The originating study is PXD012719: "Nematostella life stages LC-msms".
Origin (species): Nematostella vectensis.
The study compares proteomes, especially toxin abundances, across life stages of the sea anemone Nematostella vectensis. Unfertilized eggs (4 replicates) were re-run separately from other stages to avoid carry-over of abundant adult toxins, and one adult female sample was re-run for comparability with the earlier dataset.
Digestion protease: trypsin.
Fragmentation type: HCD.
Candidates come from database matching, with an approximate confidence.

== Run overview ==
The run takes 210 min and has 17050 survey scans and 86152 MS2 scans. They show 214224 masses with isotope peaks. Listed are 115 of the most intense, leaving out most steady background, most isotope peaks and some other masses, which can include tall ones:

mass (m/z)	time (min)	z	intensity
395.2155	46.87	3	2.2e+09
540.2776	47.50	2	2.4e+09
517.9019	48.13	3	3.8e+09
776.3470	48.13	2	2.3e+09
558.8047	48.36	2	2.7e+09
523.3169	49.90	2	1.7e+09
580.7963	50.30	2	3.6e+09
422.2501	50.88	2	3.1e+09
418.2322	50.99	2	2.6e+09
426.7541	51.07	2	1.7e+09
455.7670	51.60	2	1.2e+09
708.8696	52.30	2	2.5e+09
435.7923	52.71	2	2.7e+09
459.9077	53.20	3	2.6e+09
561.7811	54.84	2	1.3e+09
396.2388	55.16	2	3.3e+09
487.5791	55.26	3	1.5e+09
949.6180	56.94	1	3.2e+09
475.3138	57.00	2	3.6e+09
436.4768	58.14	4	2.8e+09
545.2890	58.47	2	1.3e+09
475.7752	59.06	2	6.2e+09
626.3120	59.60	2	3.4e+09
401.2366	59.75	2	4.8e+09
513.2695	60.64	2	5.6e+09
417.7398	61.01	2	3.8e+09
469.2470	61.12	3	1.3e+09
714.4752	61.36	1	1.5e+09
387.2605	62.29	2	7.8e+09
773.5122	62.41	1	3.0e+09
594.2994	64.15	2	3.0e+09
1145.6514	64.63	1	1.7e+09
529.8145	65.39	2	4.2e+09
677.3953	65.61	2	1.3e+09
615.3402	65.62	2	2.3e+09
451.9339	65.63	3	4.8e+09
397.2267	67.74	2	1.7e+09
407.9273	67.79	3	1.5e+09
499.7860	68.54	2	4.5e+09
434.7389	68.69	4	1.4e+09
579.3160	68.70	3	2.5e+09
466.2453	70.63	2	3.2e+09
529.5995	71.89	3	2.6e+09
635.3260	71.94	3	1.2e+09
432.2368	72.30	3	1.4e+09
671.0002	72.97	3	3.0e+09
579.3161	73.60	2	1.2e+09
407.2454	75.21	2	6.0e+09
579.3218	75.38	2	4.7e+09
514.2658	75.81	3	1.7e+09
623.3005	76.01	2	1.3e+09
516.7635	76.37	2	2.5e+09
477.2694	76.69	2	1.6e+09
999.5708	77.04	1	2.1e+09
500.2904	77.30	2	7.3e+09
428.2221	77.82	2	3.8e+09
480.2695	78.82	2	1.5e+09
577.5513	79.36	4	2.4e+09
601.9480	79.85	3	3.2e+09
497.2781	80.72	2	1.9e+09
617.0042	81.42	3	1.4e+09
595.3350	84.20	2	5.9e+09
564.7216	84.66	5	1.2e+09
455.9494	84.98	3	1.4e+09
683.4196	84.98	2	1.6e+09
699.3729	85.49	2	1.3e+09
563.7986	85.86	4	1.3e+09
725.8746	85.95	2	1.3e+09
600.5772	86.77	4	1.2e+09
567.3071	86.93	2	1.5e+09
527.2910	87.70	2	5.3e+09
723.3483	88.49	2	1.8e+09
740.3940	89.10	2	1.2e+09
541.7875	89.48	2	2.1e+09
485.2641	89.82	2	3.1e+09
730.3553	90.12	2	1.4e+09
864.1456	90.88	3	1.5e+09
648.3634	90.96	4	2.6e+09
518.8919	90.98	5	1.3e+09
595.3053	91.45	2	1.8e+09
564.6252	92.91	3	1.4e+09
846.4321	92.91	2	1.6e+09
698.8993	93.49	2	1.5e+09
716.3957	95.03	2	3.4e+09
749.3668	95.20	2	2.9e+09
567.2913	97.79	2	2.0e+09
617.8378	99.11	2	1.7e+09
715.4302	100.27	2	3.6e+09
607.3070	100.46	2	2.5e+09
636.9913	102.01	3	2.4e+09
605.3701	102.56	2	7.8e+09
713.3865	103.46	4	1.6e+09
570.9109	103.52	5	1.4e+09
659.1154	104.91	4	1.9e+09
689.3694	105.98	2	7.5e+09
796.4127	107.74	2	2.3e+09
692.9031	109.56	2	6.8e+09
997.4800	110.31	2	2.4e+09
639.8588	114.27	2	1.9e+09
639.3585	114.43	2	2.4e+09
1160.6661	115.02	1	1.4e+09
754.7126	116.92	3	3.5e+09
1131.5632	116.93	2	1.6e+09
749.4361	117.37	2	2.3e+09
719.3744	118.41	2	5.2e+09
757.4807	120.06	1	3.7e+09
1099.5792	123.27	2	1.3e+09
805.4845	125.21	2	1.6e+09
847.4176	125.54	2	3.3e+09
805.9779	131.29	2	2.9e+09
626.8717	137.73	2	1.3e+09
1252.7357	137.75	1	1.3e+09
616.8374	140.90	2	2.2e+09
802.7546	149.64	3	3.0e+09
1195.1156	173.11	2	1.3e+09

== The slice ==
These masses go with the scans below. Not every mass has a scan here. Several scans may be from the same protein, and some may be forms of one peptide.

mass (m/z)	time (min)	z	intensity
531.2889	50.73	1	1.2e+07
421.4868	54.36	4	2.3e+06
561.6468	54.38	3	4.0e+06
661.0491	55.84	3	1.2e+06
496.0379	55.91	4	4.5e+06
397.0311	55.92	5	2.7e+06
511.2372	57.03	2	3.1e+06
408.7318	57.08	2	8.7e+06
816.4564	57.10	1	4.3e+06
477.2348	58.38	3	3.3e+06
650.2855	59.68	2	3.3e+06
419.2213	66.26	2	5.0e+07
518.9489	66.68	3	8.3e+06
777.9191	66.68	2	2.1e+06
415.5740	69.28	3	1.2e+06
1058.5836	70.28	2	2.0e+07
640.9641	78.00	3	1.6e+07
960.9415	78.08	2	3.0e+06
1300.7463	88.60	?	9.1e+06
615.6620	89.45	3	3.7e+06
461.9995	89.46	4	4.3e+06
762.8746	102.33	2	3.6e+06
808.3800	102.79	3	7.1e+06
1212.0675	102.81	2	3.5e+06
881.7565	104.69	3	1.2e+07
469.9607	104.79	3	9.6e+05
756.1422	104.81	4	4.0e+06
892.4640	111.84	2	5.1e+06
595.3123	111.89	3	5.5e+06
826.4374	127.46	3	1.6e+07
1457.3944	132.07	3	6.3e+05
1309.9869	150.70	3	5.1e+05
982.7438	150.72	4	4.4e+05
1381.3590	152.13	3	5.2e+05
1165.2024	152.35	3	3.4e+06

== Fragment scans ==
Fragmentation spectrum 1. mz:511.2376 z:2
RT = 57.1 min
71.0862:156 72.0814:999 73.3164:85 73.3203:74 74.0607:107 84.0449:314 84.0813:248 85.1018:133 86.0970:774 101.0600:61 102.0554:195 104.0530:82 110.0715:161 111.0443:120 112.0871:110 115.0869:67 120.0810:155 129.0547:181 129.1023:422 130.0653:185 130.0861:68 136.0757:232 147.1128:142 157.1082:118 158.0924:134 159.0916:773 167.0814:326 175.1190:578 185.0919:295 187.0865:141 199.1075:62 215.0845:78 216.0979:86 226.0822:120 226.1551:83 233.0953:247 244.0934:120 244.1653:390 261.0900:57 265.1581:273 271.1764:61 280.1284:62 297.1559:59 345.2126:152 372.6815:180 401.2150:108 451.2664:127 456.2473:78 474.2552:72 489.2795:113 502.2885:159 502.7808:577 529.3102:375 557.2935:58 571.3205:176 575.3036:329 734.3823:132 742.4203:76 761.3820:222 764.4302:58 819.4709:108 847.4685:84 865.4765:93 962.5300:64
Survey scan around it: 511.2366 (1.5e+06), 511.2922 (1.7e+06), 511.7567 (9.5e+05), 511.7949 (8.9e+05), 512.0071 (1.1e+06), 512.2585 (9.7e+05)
Peak labels: 147.1128 = y1 +K, 244.1653 = y2 +P, 345.2126 = y3 +T, 474.2552 = y4 +E, 575.3036 = y5 +T, 761.3820 = y6 +W, 261.0900 = b2 +EM, 129.1023 = y1-H2O, 130.0861 = y1-NH3, 226.1551 = y2-H2O, 456.2473 = y4-H2O, 557.2935 = y5-H2O, 372.6815 = y6-NH3++, 102.0554 = a1, 233.0953 = a2, 74.0607 = Imm-T, 84.0449 = Imm-E-H2O, 84.0813 = Imm-K-NH3, 104.0530 = Imm-M, 159.0916 = Imm-W
Top candidate: EMWTETPK, probability 99%
Apparently also in the isolation window: RTLAEYLR (2+, m/z 511.29): 175.1190 = y1, 451.2664 = y3, 571.3205 = b5, 734.3823 = b6, 764.4302 = y6, 847.4685 = b7, 865.4765 = y7

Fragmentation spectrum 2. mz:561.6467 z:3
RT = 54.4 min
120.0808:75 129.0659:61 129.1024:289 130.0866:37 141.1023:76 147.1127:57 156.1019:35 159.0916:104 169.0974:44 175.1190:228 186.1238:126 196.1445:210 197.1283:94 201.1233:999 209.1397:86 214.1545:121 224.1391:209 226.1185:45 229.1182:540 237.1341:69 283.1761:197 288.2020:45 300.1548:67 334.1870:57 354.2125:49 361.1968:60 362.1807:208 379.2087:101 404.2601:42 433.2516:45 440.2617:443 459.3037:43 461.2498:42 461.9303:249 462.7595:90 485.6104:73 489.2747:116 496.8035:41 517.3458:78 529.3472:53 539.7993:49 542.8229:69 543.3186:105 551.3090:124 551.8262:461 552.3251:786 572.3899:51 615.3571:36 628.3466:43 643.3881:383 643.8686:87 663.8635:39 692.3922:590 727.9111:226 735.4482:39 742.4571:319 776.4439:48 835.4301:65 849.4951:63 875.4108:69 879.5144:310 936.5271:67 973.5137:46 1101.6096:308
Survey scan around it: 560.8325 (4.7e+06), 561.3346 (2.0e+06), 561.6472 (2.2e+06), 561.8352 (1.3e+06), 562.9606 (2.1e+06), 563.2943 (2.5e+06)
Peak labels: 147.1127 = y1 +K, 404.2601 = y3 +TR, 517.3458 = y4 +I, 776.4439 = y6 +C(+57.02)V, 1101.6096 = y9 +PVE, 551.3090 = y9++, 615.3571 = y10++ +K, 643.8686 = y11++ +G, 692.3922 = y12++ +P, 461.9303 = y12+++, 727.9111 = y13++ +A, 485.6104 = y13+++, 229.1182 = b2 +DI, 300.1548 = b3 +A, 129.1024 = y1-H2O, 130.0866 = y1-NH3, 201.1233 = a2, 226.1185 = APG internal, 283.1761 = PGK internal, 354.2125 = APGK internal
Top candidate: DIAPGKPVEC(+57.02)VITRK, probability 99%

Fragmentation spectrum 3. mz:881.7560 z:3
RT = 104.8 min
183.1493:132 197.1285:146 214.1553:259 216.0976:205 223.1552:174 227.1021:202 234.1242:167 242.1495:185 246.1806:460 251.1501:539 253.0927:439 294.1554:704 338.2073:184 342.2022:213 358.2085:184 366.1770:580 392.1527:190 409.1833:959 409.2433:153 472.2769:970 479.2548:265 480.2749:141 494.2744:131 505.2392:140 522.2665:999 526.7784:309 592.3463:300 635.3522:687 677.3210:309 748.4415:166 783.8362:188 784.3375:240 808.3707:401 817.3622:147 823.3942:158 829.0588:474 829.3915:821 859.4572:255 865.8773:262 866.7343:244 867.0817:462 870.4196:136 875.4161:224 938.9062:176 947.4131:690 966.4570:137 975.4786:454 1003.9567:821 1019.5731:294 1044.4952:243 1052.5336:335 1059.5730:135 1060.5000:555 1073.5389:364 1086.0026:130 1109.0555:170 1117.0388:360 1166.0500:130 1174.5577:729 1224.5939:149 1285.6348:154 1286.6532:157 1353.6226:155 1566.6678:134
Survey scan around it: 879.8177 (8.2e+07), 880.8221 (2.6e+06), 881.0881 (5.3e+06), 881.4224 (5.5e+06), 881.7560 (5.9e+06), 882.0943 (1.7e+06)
Peak labels: 358.2085 = y3 +PNK, 817.3622 = y7, 409.1833 = y7++, 1044.4952 = y9 +NI, 1285.6348 = y12 +GAI, 1224.5939 = y22++, 875.4161 = parent-H2O+++
Top candidate: GHLDN(+0.98)ISNNMFIGAINIENDTPNK selected as M+1, probability 10%; else GHLDNISN(+0.98)NMFIGAINIENDTPNK selected as M+1, probability 10%; else GHLDNISNN(+0.98)MFIGAINIENDTPNK selected as M+1, probability 10%

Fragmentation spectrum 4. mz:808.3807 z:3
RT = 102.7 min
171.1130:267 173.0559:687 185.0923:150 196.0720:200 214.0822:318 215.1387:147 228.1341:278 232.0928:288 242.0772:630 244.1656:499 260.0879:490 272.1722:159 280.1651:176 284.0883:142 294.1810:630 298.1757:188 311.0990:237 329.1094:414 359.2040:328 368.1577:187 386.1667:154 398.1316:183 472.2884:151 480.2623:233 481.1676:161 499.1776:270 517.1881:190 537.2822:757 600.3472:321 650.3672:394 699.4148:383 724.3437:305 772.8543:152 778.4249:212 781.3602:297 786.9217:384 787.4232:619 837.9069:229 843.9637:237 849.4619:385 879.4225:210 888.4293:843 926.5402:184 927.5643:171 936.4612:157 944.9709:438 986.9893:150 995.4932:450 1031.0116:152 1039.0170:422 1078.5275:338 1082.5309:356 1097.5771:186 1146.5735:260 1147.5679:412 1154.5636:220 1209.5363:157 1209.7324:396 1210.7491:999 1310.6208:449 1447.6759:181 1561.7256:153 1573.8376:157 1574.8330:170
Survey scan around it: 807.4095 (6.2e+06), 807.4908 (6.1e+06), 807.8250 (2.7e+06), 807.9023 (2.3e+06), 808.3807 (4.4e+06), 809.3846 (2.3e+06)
Peak labels: 294.1810 = y2 +FK, 480.2623 = y3 +W, 537.2822 = y4 +G, 650.3672 = y5 +I, 778.4249 = y6 +Q, 849.4619 = y7 +A, 1078.5275 = y9 +ND, 1310.6208 = y11 +TM, 1447.6759 = y12 +H, 724.3437 = y12++, 1561.7256 = y13 +N, 781.3602 = y13++, 837.9069 = y14++ +L, 888.4293 = y15++ +T, 944.9709 = y16++ +I, 995.4932 = y17++ +T, 1039.0170 = y18++ +S, 1082.5309 = y19++ +S, 1154.5636 = y21++ +GS, 173.0559 = b2 +DG, 260.0879 = b3 +S, 772.8543 = y13-NH3++, 879.4225 = y15-H2O++, 936.4612 = y16-NH3++, 986.9893 = y17-NH3++, 242.0772 = b3-H2O, 329.1094 = b4-H2O, 517.1881 = b6-H2O, 232.0928 = a3, 171.1130 = IG internal, 215.1387 = TI internal, 228.1341 = LN internal
Top candidate: DGSSSTITLNHTMNDAQIGWFK, probability 99%

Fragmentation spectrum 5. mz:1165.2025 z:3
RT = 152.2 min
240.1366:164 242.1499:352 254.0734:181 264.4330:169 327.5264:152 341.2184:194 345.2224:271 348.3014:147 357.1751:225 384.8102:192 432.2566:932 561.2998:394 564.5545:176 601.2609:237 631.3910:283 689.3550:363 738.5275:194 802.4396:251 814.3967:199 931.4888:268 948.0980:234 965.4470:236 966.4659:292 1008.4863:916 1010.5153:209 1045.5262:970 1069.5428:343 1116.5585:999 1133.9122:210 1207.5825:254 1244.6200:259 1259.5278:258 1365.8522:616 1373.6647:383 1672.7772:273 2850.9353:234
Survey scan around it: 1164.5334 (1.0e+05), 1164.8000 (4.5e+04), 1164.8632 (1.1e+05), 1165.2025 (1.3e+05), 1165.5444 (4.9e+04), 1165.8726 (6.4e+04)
Peak labels: 345.2224 = y3 +LGR, 432.2566 = y4 +S, 561.2998 = y5 +E, 689.3550 = y6 +Q, 802.4396 = y7 +I, 931.4888 = y8 +E, 1045.5262 = y9 +N, 1116.5585 = y10 +A, 1244.6200 = y11 +Q, 1373.6647 = y12 +E, 1069.5428 = b9, 242.1499 = QI internal, 341.2184 = LNI internal, 357.1751 = IDQ internal
Top candidate: KLNIDQIEDIQDDMADMMEQANEIQESLGR selected as M+1, probability 85%

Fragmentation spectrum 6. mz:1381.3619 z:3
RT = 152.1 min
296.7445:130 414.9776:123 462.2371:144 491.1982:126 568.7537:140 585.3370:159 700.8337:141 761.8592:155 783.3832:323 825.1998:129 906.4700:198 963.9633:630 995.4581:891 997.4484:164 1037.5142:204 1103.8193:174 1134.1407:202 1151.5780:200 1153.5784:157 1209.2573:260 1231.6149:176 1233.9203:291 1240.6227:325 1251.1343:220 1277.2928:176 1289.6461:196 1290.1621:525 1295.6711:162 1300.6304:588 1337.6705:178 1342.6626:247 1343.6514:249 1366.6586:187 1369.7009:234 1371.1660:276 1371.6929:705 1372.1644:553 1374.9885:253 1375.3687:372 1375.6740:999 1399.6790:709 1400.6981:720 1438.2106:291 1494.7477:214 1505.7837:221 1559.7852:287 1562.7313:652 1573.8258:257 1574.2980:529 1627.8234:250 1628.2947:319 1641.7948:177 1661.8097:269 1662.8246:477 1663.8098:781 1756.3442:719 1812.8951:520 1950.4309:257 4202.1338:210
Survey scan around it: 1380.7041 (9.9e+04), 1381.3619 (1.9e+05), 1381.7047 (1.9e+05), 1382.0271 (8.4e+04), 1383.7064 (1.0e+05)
Peak labels: 783.3832 = y6, 995.4581 = y8 +PD, 1342.6626 = y11 +PLH, 1399.6790 = y12 +G, 1562.7313 = y13 +Y, 1661.8097 = y14 +V, 963.9633 = y16++ +HQ, 1037.5142 = y17++ +F, 1151.5780 = y19++ +N(+0.98)L, 1438.2106 = y24++, 1494.7477 = y25++ +L, 1627.8234 = y27++ +HE, 1756.3442 = y30++ +GEA, 1812.8951 = y31++ +L, 1950.4309 = y34++ +AGF, 1153.5784 = b11, 1240.6227 = b22++, 1290.1621 = b23++ +V, 1371.6929 = b24++ +Y, 1231.6149 = b22-H2O++, 1374.9885 = parent-H2O+++, 1662.8246 = y14 M+1
Top candidate: LQAGFLGEAHELMLESLN(+0.98)LFHQVYGPLHPDIATC(+57.02)YR selected as M+1, probability 90%

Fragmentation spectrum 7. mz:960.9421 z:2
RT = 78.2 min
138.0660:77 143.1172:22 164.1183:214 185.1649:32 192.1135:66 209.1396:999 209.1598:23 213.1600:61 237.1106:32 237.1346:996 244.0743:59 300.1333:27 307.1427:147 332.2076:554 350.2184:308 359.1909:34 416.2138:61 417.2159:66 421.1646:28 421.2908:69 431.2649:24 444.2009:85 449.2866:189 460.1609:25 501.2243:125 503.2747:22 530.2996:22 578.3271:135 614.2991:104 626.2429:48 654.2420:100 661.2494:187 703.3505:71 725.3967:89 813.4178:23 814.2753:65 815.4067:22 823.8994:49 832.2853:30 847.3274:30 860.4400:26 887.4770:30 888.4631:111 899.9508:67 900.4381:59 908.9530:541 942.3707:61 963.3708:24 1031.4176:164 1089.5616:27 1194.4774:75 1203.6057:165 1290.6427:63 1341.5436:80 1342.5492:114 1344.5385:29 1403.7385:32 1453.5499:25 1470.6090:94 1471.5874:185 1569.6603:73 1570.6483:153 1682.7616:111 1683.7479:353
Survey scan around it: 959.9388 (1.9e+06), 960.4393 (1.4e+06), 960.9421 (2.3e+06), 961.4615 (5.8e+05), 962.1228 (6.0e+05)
Peak labels: 307.1427 = y2 +C(+57.02)K, 444.2009 = y3 +H, 501.2243 = y4 +G, 661.2494 = y5 +C(+57.02), 847.3274 = y6 +W, 1031.4176 = y8 +AP(+15.99), 1194.4774 = y9 +Y, 1341.5436 = y10 +F, 237.1346 = b2 +HV, 350.2184 = b3 +L, 449.2866 = b4 +V, 332.2076 = b3-H2O, 209.1396 = a2, 421.2908 = a4, 185.1649 = VL-CO internal, 213.1600 = VL internal, 300.1333 = P(+15.99)W internal, 460.1609 = P(+15.99)WC(+57.02) internal, 654.2420 = P(+15.99)WC(+57.02)GH internal, 814.2753 = P(+15.99)WC(+57.02)GHC(+57.02) internal, 1342.5492 = y10 M+1
Top candidate: HVLVMFYAP(+15.99)WC(+57.02)GHC(+57.02)K, probability 70%; else HVLVMFYAPW(+15.99)C(+57.02)GHC(+57.02)K, probability 30%

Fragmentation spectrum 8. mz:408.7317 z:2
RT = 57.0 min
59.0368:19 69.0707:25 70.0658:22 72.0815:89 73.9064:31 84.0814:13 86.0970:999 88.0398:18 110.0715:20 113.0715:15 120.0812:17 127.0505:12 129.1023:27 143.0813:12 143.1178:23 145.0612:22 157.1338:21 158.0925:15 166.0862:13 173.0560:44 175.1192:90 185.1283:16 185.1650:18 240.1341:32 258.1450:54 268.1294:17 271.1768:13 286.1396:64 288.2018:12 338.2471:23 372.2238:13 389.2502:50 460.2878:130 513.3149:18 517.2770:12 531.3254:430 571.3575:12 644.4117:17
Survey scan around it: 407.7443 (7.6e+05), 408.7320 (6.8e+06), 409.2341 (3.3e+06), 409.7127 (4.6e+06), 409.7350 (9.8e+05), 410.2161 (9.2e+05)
Peak labels: 175.1192 = y1 +R, 288.2018 = y2 +L, 389.2502 = y3 +T, 460.2878 = y4 +A, 531.3254 = y5 +A, 644.4117 = y6 +I, 173.0560 = b2 +DG, 286.1396 = b3 +I, 158.0925 = y1-NH3, 271.1768 = y2-NH3, 372.2238 = y3-NH3, 513.3149 = y5-H2O, 268.1294 = b3-H2O, 88.0398 = a1, 145.0612 = a2, 258.1450 = a3, 143.0813 = AA internal, 157.1338 = IA-CO internal, 185.1283 = IA internal, 86.0970 = Imm-L/I
Top candidate: DGIAATLR, probability 99%

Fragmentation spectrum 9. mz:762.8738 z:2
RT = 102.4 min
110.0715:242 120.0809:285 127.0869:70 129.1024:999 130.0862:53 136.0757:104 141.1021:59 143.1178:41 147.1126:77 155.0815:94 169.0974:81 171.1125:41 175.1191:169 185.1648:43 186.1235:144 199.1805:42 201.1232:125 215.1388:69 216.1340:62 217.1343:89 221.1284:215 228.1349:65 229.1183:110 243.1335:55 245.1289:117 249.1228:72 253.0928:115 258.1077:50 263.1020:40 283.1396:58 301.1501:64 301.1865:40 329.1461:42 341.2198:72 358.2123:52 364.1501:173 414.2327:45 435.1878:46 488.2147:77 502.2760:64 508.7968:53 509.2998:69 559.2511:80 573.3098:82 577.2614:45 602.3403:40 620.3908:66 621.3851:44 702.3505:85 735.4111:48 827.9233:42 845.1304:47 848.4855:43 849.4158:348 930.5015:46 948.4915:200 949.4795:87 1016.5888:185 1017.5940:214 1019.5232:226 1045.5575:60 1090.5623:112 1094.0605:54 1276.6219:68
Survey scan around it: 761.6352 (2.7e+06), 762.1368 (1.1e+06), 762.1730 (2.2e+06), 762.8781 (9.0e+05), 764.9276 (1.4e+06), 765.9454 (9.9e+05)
Peak labels: 175.1191 = y1 +R, 502.2760 = y4 +AQQ, 573.3098 = y5 +A, 702.3505 = y6 +E, 849.4158 = y7 +F, 948.4915 = y8 +V, 1019.5232 = y9 +A, 1090.5623 = y10 +A, 1276.6219 = y12 +DA, 249.1228 = b2 +TF, 364.1501 = b3 +D, 435.1878 = b4 +A, 577.2614 = b6 +AA, 488.2147 = b5-H2O, 559.2511 = b6-H2O, 221.1284 = a2, 258.1077 = DAA internal, 329.1461 = DAAA internal, 120.0809 = Imm-F
Top candidate: TFDAAAVFEAAQQR, probability 99%

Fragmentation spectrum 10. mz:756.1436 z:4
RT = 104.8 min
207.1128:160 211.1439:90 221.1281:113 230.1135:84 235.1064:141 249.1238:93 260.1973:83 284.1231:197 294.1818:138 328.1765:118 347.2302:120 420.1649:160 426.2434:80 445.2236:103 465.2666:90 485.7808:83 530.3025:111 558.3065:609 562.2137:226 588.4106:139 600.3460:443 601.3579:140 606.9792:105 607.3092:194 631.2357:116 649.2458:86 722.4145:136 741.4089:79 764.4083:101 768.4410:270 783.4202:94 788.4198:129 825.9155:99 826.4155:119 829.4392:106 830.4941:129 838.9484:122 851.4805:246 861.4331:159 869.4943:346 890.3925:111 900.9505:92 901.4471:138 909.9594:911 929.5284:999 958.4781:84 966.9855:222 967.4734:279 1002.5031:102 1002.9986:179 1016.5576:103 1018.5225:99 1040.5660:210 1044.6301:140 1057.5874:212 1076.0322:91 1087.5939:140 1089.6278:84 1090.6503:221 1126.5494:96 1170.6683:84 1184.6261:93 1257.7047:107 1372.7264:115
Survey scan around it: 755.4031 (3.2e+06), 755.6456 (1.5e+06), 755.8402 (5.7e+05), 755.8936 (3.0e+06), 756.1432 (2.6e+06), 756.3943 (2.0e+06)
Peak labels: 260.1973 = y2 +LK, 347.2302 = y3 +S, 588.4106 = y5 +KL, 929.5284 = y8 +PED, 465.2666 = y8++, 1057.5874 = y9 +Q, 1170.6683 = y10 +I, 1257.7047 = y11 +S, 1372.7264 = y12 +D, 825.9155 = y14++ +DY, 861.4331 = y15++ +A, 909.9594 = y16++ +P, 606.9792 = y16+++, 966.9855 = y17++ +N, 1002.5031 = y18++ +A, 1076.0322 = y19++ +F, 1126.5494 = y20++ +T, 445.2236 = b4, 558.3065 = b5 +L, 768.4410 = b7 +PL, 869.4943 = b8 +T, 1016.5576 = b9 +F, 1087.5939 = b10 +A, 958.4781 = b26+++, 1040.5660 = y9-NH3, 900.9505 = y16-H2O++, 901.4471 = y16-NH3++, 851.4805 = b8-H2O, 426.2434 = b8-H2O++, 1184.6261 = b11-NH3, 211.1439 = LP internal, 221.1281 = TF-CO internal, 249.1238 = TF internal, 284.1231 = PAD internal, 562.2137 = PADYD internal, 649.2458 = PADYDS internal, 607.3092 = y16+++ M+1, 826.4155 = y14++ M+1, 1002.9986 = y18++ M+1
Top candidate: KQGMLPLTFANPADYDSIQPEDKLSLK selected as M+2, probability 99%

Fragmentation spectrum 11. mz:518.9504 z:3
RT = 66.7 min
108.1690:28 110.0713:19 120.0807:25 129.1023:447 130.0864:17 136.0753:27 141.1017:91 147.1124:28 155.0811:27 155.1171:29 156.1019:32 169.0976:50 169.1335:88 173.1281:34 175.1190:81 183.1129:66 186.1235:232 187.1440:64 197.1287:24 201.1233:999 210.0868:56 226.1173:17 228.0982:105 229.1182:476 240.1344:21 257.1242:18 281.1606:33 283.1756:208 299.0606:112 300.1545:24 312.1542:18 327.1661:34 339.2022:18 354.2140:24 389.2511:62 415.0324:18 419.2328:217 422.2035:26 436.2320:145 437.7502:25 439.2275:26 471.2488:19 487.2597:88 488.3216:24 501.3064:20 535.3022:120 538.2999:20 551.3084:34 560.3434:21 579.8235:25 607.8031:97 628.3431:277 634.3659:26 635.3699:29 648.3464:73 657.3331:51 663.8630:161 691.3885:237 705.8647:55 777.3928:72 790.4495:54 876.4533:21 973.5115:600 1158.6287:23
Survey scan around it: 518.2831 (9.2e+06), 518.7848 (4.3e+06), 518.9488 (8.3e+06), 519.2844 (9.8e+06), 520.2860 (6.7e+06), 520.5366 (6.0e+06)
Against scan 2, the neutral mass is about 128.09 Da lighter. Shared peaks include scan 2's b2 and b3. Moved by the same mass, divided by the ion's charge: that scan's y4 to 389.2511 (y3 here), y6 to 648.3464 (y5 here), y9 to 973.5115 (y8 here), y9++ to 487.2597 (y8++ here), y10++ to 551.3084 (y9++ here).
Peak labels: 175.1190 = y1 +R, 389.2511 = y3 +IT, 488.3216 = y4 +V, 648.3464 = y5 +C(+57.02), 777.3928 = y6 +E, 876.4533 = y7 +V, 973.5115 = y8 +P, 487.2597 = y8++, 551.3084 = y9++ +K, 1158.6287 = y10 +G, 579.8235 = y10++, 628.3431 = y11++ +P, 419.2328 = y11+++, 663.8630 = y12++ +A, 229.1182 = b2 +DI, 300.1545 = b3 +A, 186.1235 = y3-H2O++, 201.1233 = a2, 141.1017 = AP-CO internal, 155.0811 = PG internal, 169.0976 = AP internal, 169.1335 = PV-CO internal, 197.1287 = PV internal, 226.1173 = APG internal, 283.1756 = PGK internal, 339.2022 = IAPG internal, 354.2140 = APGK internal
Top candidate: DIAPGKPVEC(+57.02)VITR, probability 99%

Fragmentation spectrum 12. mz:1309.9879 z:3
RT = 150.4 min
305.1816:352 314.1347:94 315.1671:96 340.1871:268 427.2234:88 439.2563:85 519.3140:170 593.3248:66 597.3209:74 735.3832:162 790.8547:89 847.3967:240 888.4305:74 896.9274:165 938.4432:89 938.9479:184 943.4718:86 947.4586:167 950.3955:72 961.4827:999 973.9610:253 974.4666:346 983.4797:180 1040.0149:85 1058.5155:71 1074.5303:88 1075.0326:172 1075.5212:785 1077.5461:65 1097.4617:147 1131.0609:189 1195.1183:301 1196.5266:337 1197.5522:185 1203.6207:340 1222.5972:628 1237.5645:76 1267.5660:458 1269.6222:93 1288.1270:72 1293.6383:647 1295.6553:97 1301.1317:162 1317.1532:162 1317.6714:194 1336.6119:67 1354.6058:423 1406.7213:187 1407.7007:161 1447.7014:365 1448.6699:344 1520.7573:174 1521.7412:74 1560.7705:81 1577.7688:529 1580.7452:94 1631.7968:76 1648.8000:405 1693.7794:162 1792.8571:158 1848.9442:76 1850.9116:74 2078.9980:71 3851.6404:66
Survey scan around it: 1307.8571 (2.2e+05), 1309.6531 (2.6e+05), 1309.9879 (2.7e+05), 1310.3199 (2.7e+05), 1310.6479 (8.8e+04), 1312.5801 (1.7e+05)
Peak labels: 305.1816 = y3 +TGK, 519.3140 = y5 +TL, 735.3832 = y7 +TD, 961.4827 = y9 +PE, 1075.5212 = y10 +N, 1222.5972 = y11 +F, 1293.6383 = y12 +A, 1406.7213 = y13 +L, 1520.7573 = y14 +N, 1577.7688 = y15 +G, 1648.8000 = y16 +A, 1848.9442 = y18 +SI, 950.3955 = b9, 1097.4617 = b10 +F, 1196.5266 = b11 +V, 1267.5660 = b12 +A, 1354.6058 = b13 +S, 790.8547 = b15++ +PE, 1693.7794 = b16 +I, 847.3967 = b16++, 1792.8571 = b17 +V, 896.9274 = b17++, 947.4586 = b18++ +T, 1203.6207 = b24++, 1317.1532 = b26++ +NL, 943.4718 = y9-H2O, 1058.5155 = y10-NH3, 1560.7705 = y15-NH3, 1631.7968 = y16-NH3, 1336.6119 = b13-H2O, 888.4305 = b17-NH3++, 938.4432 = b18-H2O++, 938.9479 = b18-NH3++, 973.9610 = b19-H2O++, 974.4666 = b19-NH3++, 1074.5303 = b21-NH3++, 1131.0609 = b22-NH3++, 314.1347 = SPE internal, 340.1871 = PEI internal, 439.2563 = PEIV internal, 1075.0326 = b21-NH3++ M+1
Top candidate: NDANPETHAFVASPEIVTALSIAGNLAFNPETDTLTGK selected as M+2, probability 99%

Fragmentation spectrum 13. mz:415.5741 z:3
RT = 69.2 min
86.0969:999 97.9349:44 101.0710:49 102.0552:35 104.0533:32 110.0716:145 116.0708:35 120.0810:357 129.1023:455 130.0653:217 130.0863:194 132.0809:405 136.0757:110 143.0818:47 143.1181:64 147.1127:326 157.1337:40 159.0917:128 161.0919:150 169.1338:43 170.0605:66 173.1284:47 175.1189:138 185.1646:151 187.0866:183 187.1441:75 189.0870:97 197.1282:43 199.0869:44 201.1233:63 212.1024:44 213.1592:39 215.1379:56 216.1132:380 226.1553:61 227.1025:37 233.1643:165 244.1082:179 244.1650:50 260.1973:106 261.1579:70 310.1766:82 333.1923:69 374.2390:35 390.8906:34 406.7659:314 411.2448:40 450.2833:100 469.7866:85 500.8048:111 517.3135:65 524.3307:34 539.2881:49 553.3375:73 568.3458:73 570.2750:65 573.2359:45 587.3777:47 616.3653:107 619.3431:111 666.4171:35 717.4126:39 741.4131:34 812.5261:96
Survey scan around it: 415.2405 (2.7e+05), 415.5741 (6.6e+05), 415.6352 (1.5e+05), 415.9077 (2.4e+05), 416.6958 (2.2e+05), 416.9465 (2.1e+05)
Peak labels: 147.1127 = y1 +K, 260.1973 = y2 +L, 187.1441 = y3++ +I, 587.3777 = y5 +DV, 812.5261 = y7 +PK, 406.7659 = y7++, 450.2833 = y8++ +S, 500.8048 = y9++ +T, 244.1082 = b2 +GW, 129.1023 = y1-H2O, 130.0863 = y1-NH3, 216.1132 = a2, 553.3375 = PKDVI internal, 666.4171 = PKDVIL internal, 86.0969 = Imm-L/I, 159.0917 = Imm-W
Top candidate: GWTSPKDVILK selected as M+1, probability 99%

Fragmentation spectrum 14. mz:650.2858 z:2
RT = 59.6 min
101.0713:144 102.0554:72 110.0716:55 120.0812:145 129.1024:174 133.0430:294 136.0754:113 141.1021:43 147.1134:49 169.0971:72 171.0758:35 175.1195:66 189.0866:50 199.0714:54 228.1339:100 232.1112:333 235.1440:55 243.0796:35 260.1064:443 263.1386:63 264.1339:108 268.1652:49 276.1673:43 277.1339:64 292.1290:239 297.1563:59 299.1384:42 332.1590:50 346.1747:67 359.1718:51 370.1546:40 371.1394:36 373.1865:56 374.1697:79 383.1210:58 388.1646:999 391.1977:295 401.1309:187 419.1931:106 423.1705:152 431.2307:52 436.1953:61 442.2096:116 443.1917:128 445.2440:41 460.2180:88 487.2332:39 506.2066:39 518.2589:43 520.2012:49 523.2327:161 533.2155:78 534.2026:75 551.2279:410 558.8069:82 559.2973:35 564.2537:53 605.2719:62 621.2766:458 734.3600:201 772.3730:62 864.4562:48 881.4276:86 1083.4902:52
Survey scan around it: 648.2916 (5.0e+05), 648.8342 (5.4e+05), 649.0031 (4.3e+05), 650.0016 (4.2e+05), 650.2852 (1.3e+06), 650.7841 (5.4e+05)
Peak labels: 175.1195 = y1 +R, 276.1673 = y2 +T, 436.1953 = y3 +C(+57.02), 564.2537 = y4 +Q, 621.2766 = y5 +G, 734.3600 = y6 +L, 881.4276 = y7 +F, 1083.4902 = y9 +SD, 359.1718 = y6-NH3++, 199.0714 = b2-H2O, 401.1309 = b4-H2O, 102.0554 = a1, 189.0866 = a2, 101.0713 = Imm-Q, 120.0812 = Imm-F, 133.0430 = Imm-C(cam)
Top candidate: ESSDFLGQC(+57.02)TR, probability 99%

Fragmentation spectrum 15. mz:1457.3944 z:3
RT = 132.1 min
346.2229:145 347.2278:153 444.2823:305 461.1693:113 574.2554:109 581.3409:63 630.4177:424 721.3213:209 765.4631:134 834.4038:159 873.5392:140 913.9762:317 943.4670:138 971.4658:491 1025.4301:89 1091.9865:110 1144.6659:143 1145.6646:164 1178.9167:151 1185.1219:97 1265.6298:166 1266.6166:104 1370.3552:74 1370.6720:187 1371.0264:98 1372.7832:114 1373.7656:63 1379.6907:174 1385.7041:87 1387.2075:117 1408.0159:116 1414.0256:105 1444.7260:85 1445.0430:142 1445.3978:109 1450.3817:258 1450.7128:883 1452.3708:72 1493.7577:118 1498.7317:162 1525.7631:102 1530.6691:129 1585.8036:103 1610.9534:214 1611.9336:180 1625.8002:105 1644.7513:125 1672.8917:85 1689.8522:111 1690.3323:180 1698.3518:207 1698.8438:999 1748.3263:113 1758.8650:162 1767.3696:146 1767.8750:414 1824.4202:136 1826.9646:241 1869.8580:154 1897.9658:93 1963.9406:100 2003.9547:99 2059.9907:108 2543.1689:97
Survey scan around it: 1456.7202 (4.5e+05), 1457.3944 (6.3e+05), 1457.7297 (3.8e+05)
Peak labels: 347.2278 = y3 +ISK, 444.2823 = y4 +P, 581.3409 = y5 +H, 765.4631 = y7 +LA, 1493.7577 = y14, 1826.9646 = y17 +PHV, 913.9762 = y17++, 1530.6691 = b14, 346.2229 = b3-H2O, 1450.7128 = parent-H2O+++
Top candidate: HLLSSDEGADYDQVIEIN(+0.98)LSVLEPHVNGPFTPDLAHPISK selected as M+2, probability 45%; else HLLSSDEGADYDQVIEINLSVLEPHVNGPFTPDLAHPISK selected as M+3, probability 15%

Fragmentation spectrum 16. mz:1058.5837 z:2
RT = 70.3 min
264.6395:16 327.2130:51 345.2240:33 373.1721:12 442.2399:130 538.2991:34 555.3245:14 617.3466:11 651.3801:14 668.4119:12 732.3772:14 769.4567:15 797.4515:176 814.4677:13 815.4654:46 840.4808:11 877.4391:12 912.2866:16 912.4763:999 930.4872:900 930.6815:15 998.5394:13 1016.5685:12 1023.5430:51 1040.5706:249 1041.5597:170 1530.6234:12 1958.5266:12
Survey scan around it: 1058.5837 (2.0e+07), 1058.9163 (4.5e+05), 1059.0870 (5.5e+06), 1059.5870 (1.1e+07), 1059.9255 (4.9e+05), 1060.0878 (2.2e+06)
Peak labels: no assignments
Top candidate: no reliable match

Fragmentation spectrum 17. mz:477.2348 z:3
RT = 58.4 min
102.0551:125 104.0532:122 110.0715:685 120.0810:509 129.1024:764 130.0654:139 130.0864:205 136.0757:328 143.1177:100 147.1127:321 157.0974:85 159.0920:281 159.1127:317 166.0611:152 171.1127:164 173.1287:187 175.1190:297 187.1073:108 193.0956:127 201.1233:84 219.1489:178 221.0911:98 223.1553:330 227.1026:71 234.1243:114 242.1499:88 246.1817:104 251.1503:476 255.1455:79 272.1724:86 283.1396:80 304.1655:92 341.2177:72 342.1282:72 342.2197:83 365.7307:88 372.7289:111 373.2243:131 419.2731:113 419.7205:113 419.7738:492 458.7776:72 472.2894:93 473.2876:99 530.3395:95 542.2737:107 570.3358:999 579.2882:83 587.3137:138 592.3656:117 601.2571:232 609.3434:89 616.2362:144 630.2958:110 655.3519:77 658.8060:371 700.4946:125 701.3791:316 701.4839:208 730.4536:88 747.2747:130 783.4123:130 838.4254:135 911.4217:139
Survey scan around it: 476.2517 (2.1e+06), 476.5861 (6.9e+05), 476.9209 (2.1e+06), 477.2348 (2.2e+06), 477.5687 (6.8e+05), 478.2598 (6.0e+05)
Peak labels: 175.1190 = y1 +R, 473.2876 = y4 +GQL, 570.3358 = y5 +P, 701.3791 = y6 +M, 419.7205 = y7++ +H, 630.2958 = y10++ +YEE, 658.8060 = y11++ +G, 171.1127 = b2 +IG, 143.1177 = a2, 283.1396 = PGQ internal, 102.0551 = Imm-E, 104.0532 = Imm-M, 110.0715 = Imm-H, 136.0757 = Imm-Y
Top candidate: IGYEEHMPGQLR, probability 99%

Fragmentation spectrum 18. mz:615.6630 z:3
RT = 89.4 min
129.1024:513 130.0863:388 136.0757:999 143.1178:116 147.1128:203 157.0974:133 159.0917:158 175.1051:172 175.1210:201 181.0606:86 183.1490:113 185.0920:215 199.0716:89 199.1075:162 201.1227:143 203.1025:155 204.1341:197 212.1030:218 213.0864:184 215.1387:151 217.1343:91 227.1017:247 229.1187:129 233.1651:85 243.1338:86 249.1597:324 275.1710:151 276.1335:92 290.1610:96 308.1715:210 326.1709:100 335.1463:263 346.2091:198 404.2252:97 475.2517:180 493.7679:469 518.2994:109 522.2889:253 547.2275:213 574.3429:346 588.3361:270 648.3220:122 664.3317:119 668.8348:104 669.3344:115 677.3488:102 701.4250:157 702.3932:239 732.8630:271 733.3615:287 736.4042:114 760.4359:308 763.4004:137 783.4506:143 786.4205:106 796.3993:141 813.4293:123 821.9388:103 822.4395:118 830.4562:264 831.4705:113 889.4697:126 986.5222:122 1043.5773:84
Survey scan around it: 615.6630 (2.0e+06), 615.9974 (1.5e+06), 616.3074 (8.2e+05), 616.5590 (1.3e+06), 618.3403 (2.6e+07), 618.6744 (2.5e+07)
Peak labels: 147.1128 = y1 +K, 204.1341 = y2 +G, 275.1710 = y3 +A, 346.2091 = y4 +A, 475.2517 = y5 +E, 588.3361 = y6 +L, 701.4250 = y7 +L, 830.4562 = y8 +E, 786.4205 = y14++, 821.9388 = y15++ +A, 203.1025 = b2 +TT, 129.1024 = y1-H2O, 130.0863 = y1-NH3, 813.4293 = y8-NH3, 185.0920 = b2-H2O, 677.3488 = b12-NH3++, 175.1051 = a2, 518.2994 = KFLE internal, 822.4395 = y15++ M+1
Top candidate: TTATHDKFLELLEAAGK, probability 99%

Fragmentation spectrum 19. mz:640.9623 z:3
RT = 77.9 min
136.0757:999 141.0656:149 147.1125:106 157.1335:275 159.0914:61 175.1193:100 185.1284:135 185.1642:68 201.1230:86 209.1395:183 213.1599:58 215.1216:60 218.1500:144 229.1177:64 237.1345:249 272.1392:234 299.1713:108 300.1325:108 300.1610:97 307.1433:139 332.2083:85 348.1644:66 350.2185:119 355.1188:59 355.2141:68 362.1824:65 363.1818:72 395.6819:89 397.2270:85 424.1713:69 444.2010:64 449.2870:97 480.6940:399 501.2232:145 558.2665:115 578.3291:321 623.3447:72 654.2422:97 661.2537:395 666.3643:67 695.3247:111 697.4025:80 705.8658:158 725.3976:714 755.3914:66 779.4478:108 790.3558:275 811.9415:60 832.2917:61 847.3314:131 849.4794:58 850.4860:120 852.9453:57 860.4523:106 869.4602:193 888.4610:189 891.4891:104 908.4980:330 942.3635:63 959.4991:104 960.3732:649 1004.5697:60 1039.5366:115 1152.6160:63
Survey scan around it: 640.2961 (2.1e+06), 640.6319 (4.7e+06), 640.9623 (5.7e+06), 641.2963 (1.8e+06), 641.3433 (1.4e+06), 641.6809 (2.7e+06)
Peak labels: 147.1125 = y1 +K, 307.1433 = y2 +C(+57.02), 444.2010 = y3 +H, 501.2232 = y4 +G, 661.2537 = y5 +C(+57.02), 847.3314 = y6 +W, 424.1713 = y6++, 960.3732 = y7 +P(+15.99), 480.6940 = y7++, 237.1345 = b2 +HV, 350.2185 = b3 +L, 449.2870 = b4 +V, 332.2083 = b3-H2O, 209.1395 = a2, 355.1188 = C(+57.02)GH internal, 654.2422 = P(+15.99)WC(+57.02)GH internal, 136.0757 = Imm-Y, 159.0914 = Imm-W
Top candidate: HVLVMFYAP(+15.99)WC(+57.02)GHC(+57.02)K, probability 90%; else HVLVM(+15.99)FYAPWC(+57.02)GHC(+57.02)K, probability 5%

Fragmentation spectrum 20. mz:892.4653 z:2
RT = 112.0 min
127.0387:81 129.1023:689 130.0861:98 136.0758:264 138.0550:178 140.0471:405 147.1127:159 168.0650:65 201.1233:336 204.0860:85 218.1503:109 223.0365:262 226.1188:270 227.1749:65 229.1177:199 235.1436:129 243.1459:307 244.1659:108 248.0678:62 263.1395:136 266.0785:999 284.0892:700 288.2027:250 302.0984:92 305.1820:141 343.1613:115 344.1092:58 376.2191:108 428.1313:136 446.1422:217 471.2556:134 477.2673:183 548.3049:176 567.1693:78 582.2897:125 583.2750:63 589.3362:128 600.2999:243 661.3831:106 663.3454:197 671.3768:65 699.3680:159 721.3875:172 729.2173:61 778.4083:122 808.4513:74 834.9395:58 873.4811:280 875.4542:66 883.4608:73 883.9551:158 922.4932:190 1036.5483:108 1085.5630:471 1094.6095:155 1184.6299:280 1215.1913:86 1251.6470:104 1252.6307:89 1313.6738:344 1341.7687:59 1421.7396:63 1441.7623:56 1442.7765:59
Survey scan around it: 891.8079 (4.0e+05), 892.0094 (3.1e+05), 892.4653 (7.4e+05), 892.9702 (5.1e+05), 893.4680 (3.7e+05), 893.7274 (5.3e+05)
Peak labels: 147.1127 = y1 +K, 218.1503 = y2 +A, 305.1820 = y3 +S, 376.2191 = y4 +A, 477.2673 = y5 +T, 548.3049 = y6 +A, 661.3831 = y7 +L, 808.4513 = y8 +F, 922.4932 = y9 +N, 1085.5630 = y10 +Y, 1184.6299 = y11 +V, 1313.6738 = y12 +E, 1441.7623 = y13 +K, 721.3875 = y13++, 778.4083 = y14++ +N, 229.1177 = b2 +DI, 343.1613 = b3 +N, 471.2556 = b4 +K, 600.2999 = b5 +E, 699.3680 = b6 +V, 129.1023 = y1-H2O, 130.0861 = y1-NH3, 582.2897 = b5-H2O, 583.2750 = b5-NH3, 201.1233 = a2, 671.3768 = a6, 883.4608 = parent-H2O++, 883.9551 = parent-NH3++, 235.1436 = VY-CO internal, 243.1459 = NK internal, 263.1395 = VY internal, 136.0758 = Imm-Y, 1442.7765 = y13 M+1
Top candidate: DINKEVYNFLATASAK, probability 99%

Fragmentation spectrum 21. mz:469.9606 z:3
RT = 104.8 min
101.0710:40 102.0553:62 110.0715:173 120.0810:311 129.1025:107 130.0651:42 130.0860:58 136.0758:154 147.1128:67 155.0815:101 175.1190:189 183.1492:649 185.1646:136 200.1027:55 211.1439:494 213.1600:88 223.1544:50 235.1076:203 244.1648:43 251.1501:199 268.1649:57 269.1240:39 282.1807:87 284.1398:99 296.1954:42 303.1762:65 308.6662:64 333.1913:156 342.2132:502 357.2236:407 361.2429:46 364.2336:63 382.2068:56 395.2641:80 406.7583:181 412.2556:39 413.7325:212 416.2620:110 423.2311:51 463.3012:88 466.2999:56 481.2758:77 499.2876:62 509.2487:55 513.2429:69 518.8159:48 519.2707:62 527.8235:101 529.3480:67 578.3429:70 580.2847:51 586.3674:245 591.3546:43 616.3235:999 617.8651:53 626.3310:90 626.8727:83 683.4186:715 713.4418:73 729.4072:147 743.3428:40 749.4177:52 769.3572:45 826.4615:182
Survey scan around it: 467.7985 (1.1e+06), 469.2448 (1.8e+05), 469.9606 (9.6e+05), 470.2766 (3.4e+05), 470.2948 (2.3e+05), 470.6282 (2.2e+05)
Peak labels: 175.1190 = y1 +R, 303.1762 = y2 +Q, 416.2620 = y3 +L, 529.3480 = y4 +I, 586.3674 = y5 +G, 683.4186 = y6 +P, 342.2132 = y6++, 213.1600 = b2 +VI, 412.2556 = b4 +AQ, 499.2876 = b5 +S, 481.2758 = b5-H2O, 185.1646 = a2, 268.1649 = IPG internal, 101.0710 = Imm-Q
Top candidate: VIAQSIIPGILQR, probability 99%

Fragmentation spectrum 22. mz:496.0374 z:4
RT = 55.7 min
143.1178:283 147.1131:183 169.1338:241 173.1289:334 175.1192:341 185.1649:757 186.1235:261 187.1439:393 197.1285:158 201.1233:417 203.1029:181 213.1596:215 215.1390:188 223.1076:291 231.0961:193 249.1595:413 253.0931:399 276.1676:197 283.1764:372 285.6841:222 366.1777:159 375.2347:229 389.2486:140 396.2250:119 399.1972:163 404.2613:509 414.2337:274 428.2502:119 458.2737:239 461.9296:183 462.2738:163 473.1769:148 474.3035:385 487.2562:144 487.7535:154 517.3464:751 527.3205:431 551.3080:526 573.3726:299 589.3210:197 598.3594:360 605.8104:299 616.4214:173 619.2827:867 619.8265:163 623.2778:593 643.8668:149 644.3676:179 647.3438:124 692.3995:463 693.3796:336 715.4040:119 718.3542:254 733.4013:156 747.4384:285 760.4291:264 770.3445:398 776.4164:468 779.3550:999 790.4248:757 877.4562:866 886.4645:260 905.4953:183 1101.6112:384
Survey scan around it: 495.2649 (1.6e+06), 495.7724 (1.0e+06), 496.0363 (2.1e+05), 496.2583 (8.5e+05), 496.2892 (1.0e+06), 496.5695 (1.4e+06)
Against scan 2, this peptide measures about 298.20 Da heavier. Shared peaks include scan 2's y1, y3, y4, y9, y9++, y11++, y12++ and y12+++. Shifted by that mass: scan 2's b2 to 527.3205 (b5 here), b3 to 598.3594 (b6 here).
Peak labels: 147.1131 = y1 +K, 404.2613 = y3 +TR, 517.3464 = y4 +I, 616.4214 = y5 +V, 905.4953 = y7 +EC(+57.02), 1101.6112 = y9 +PV, 551.3080 = y9++, 643.8668 = y11++ +GK, 692.3995 = y12++ +P, 461.9296 = y12+++, 414.2337 = b4, 527.3205 = b5 +I, 598.3594 = b6 +A, 396.2250 = b4-H2O, 143.1178 = a2, 283.1764 = PGK internal, 428.2502 = KDIA internal, 644.3676 = y11++ M+1
Top candidate: GLKDIAPGKPVEC(+57.02)VITRK, probability 99%

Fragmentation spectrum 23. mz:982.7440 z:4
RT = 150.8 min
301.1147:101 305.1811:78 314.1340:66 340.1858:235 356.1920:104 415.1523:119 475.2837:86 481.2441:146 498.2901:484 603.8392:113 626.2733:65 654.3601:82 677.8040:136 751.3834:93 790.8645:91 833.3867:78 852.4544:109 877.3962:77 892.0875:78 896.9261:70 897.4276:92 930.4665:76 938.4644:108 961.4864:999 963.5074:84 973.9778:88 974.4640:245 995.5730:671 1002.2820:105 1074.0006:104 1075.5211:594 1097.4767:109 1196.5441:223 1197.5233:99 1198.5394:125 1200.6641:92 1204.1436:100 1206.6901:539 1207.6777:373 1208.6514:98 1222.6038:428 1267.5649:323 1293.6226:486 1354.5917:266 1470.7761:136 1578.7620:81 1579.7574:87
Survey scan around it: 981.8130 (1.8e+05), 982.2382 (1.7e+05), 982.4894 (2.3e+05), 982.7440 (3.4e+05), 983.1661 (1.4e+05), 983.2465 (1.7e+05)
Peak labels: 305.1811 = y3 +TGK, 961.4864 = y9, 481.2441 = y9++, 1075.5211 = y10 +N, 1222.6038 = y11 +F, 1293.6226 = y12 +A, 301.1147 = b3 +NDA, 415.1523 = b4 +N, 1097.4767 = b10, 1196.5441 = b11 +V, 1267.5649 = b12 +A, 1354.5917 = b13 +S, 677.8040 = b13++, 790.8645 = b15++ +PE, 896.9261 = b17++ +IV, 938.4644 = b18-H2O++, 973.9778 = b19-H2O++, 974.4640 = b19-NH3++, 314.1340 = SPE internal, 340.1858 = PEI internal, 356.1920 = IAGN internal, 897.4276 = b17++ M+1
Top candidate: NDANPETHAFVASPEIVTALSIAGNLAFNPETDTLTGK selected as M+2, probability 80%; else NDANPETHAFVASPEIVTALSIAGN(+0.98)LAFNPETDTLTGK selected as M+1, probability 10%

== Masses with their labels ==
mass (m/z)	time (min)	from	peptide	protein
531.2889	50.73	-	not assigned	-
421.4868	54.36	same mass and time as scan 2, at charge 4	DIAPGKPVEC(+57.02)VITRK	aconitate hydratase (A7RKR4)
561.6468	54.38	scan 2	DIAPGKPVEC(+57.02)VITRK	aconitate hydratase (A7RKR4)
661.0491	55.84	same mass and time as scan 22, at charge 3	GLKDIAPGKPVEC(+57.02)VITRK	aconitate hydratase (A7RKR4)
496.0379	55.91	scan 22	GLKDIAPGKPVEC(+57.02)VITRK	aconitate hydratase (A7RKR4)
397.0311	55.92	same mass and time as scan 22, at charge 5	GLKDIAPGKPVEC(+57.02)VITRK	aconitate hydratase (A7RKR4)
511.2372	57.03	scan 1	EMWTETPK	Small nuclear ribonucleoprotein Sm D2 (A7SSP8)
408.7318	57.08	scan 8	DGIAATLR	aconitate hydratase (A7RKR4)
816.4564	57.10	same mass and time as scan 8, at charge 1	DGIAATLR	aconitate hydratase (A7RKR4)
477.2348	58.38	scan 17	IGYEEHMPGQLR	Clu domain-containing protein (A7RFD0)
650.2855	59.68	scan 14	ESSDFLGQC(+57.02)TR	Clu domain-containing protein (A7RFD0)
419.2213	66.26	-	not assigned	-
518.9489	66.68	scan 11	DIAPGKPVEC(+57.02)VITR	aconitate hydratase (A7RKR4)
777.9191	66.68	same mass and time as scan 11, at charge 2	DIAPGKPVEC(+57.02)VITR	aconitate hydratase (A7RKR4)
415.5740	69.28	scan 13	GWTSPKDVILK selected as M+1	aconitate hydratase (A7RKR4)
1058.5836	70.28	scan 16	not assigned	-
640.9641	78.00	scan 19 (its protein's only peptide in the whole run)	HVLVMFYAP(+15.99)WC(+57.02)GHC(+57.02)K (site uncertain)	Thioredoxin domain-containing protein (A7S4E6) (rests on one peptide)
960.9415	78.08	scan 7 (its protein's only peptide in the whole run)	HVLVMFYAP(+15.99)WC(+57.02)GHC(+57.02)K (site uncertain)	Thioredoxin domain-containing protein (A7S4E6) (rests on one peptide)
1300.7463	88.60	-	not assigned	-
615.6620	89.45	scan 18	TTATHDKFLELLEAAGK	Clu domain-containing protein (A7RFD0)
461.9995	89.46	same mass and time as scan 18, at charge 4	TTATHDKFLELLEAAGK	Clu domain-containing protein (A7RFD0)
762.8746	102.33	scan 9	TFDAAAVFEAAQQR	Clu domain-containing protein (A7RFD0)
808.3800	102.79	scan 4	DGSSSTITLNHTMNDAQIGWFK	aconitate hydratase (A7RKR4)
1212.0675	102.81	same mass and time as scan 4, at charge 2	DGSSSTITLNHTMNDAQIGWFK	aconitate hydratase (A7RKR4)
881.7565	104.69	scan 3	GHLDN(+0.98)ISNNMFIGAINIENDTPNK selected as M+1 (only a guess)	aconitate hydratase (A7RKR4), if the peptide is right
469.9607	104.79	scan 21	VIAQSIIPGILQR	Clu domain-containing protein (A7RFD0)
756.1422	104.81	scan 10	KQGMLPLTFANPADYDSIQPEDKLSLK selected as M+2	aconitate hydratase (A7RKR4)
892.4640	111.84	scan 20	DINKEVYNFLATASAK	aconitate hydratase (A7RKR4)
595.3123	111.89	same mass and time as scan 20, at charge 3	DINKEVYNFLATASAK	aconitate hydratase (A7RKR4)
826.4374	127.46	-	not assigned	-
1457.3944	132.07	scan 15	HLLSSDEGADYDQVIEIN(+0.98)LSVLEPHVNGPFTPDLAHPISK selected as M+2 (only a guess)	aconitate hydratase (A7RKR4), if the peptide is right
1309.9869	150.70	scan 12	NDANPETHAFVASPEIVTALSIAGNLAFNPETDTLTGK selected as M+2	aconitate hydratase (A7RKR4)
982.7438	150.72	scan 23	NDANPETHAFVASPEIVTALSIAGNLAFNPETDTLTGK selected as M+2 (uncertain)	aconitate hydratase (A7RKR4)
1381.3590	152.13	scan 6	LQAGFLGEAHELMLESLN(+0.98)LFHQVYGPLHPDIATC(+57.02)YR selected as M+1	Clu domain-containing protein (A7RFD0)
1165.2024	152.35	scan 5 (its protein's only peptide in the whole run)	KLNIDQIEDIQDDMADMMEQANEIQESLGR selected as M+1	Charged multivesicular body protein 5 (A7RHP5) (rests on one peptide)

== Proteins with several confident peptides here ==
- Scans 2, 4, 8, 10, 11, 12, 13, 20, 22 and 23: 9 peptides of aconitate hydratase (NEMVEDRAFT_v1g179073, A7RKR4). These scans cover residues 48-63, 143-153, 333-340, 383-420 and 604-670 of its 681 residues. Scans 3 and 15 may belong here too.
- Scans 6, 9, 14, 17, 18 and 21: 6 peptides of Clu domain-containing protein (NEMVEDRAFT_v1g60050, A7RFD0). These scans cover residues 283-294, 421-433, 449-465, 895-944 and 1109-1119 of its 1128 residues.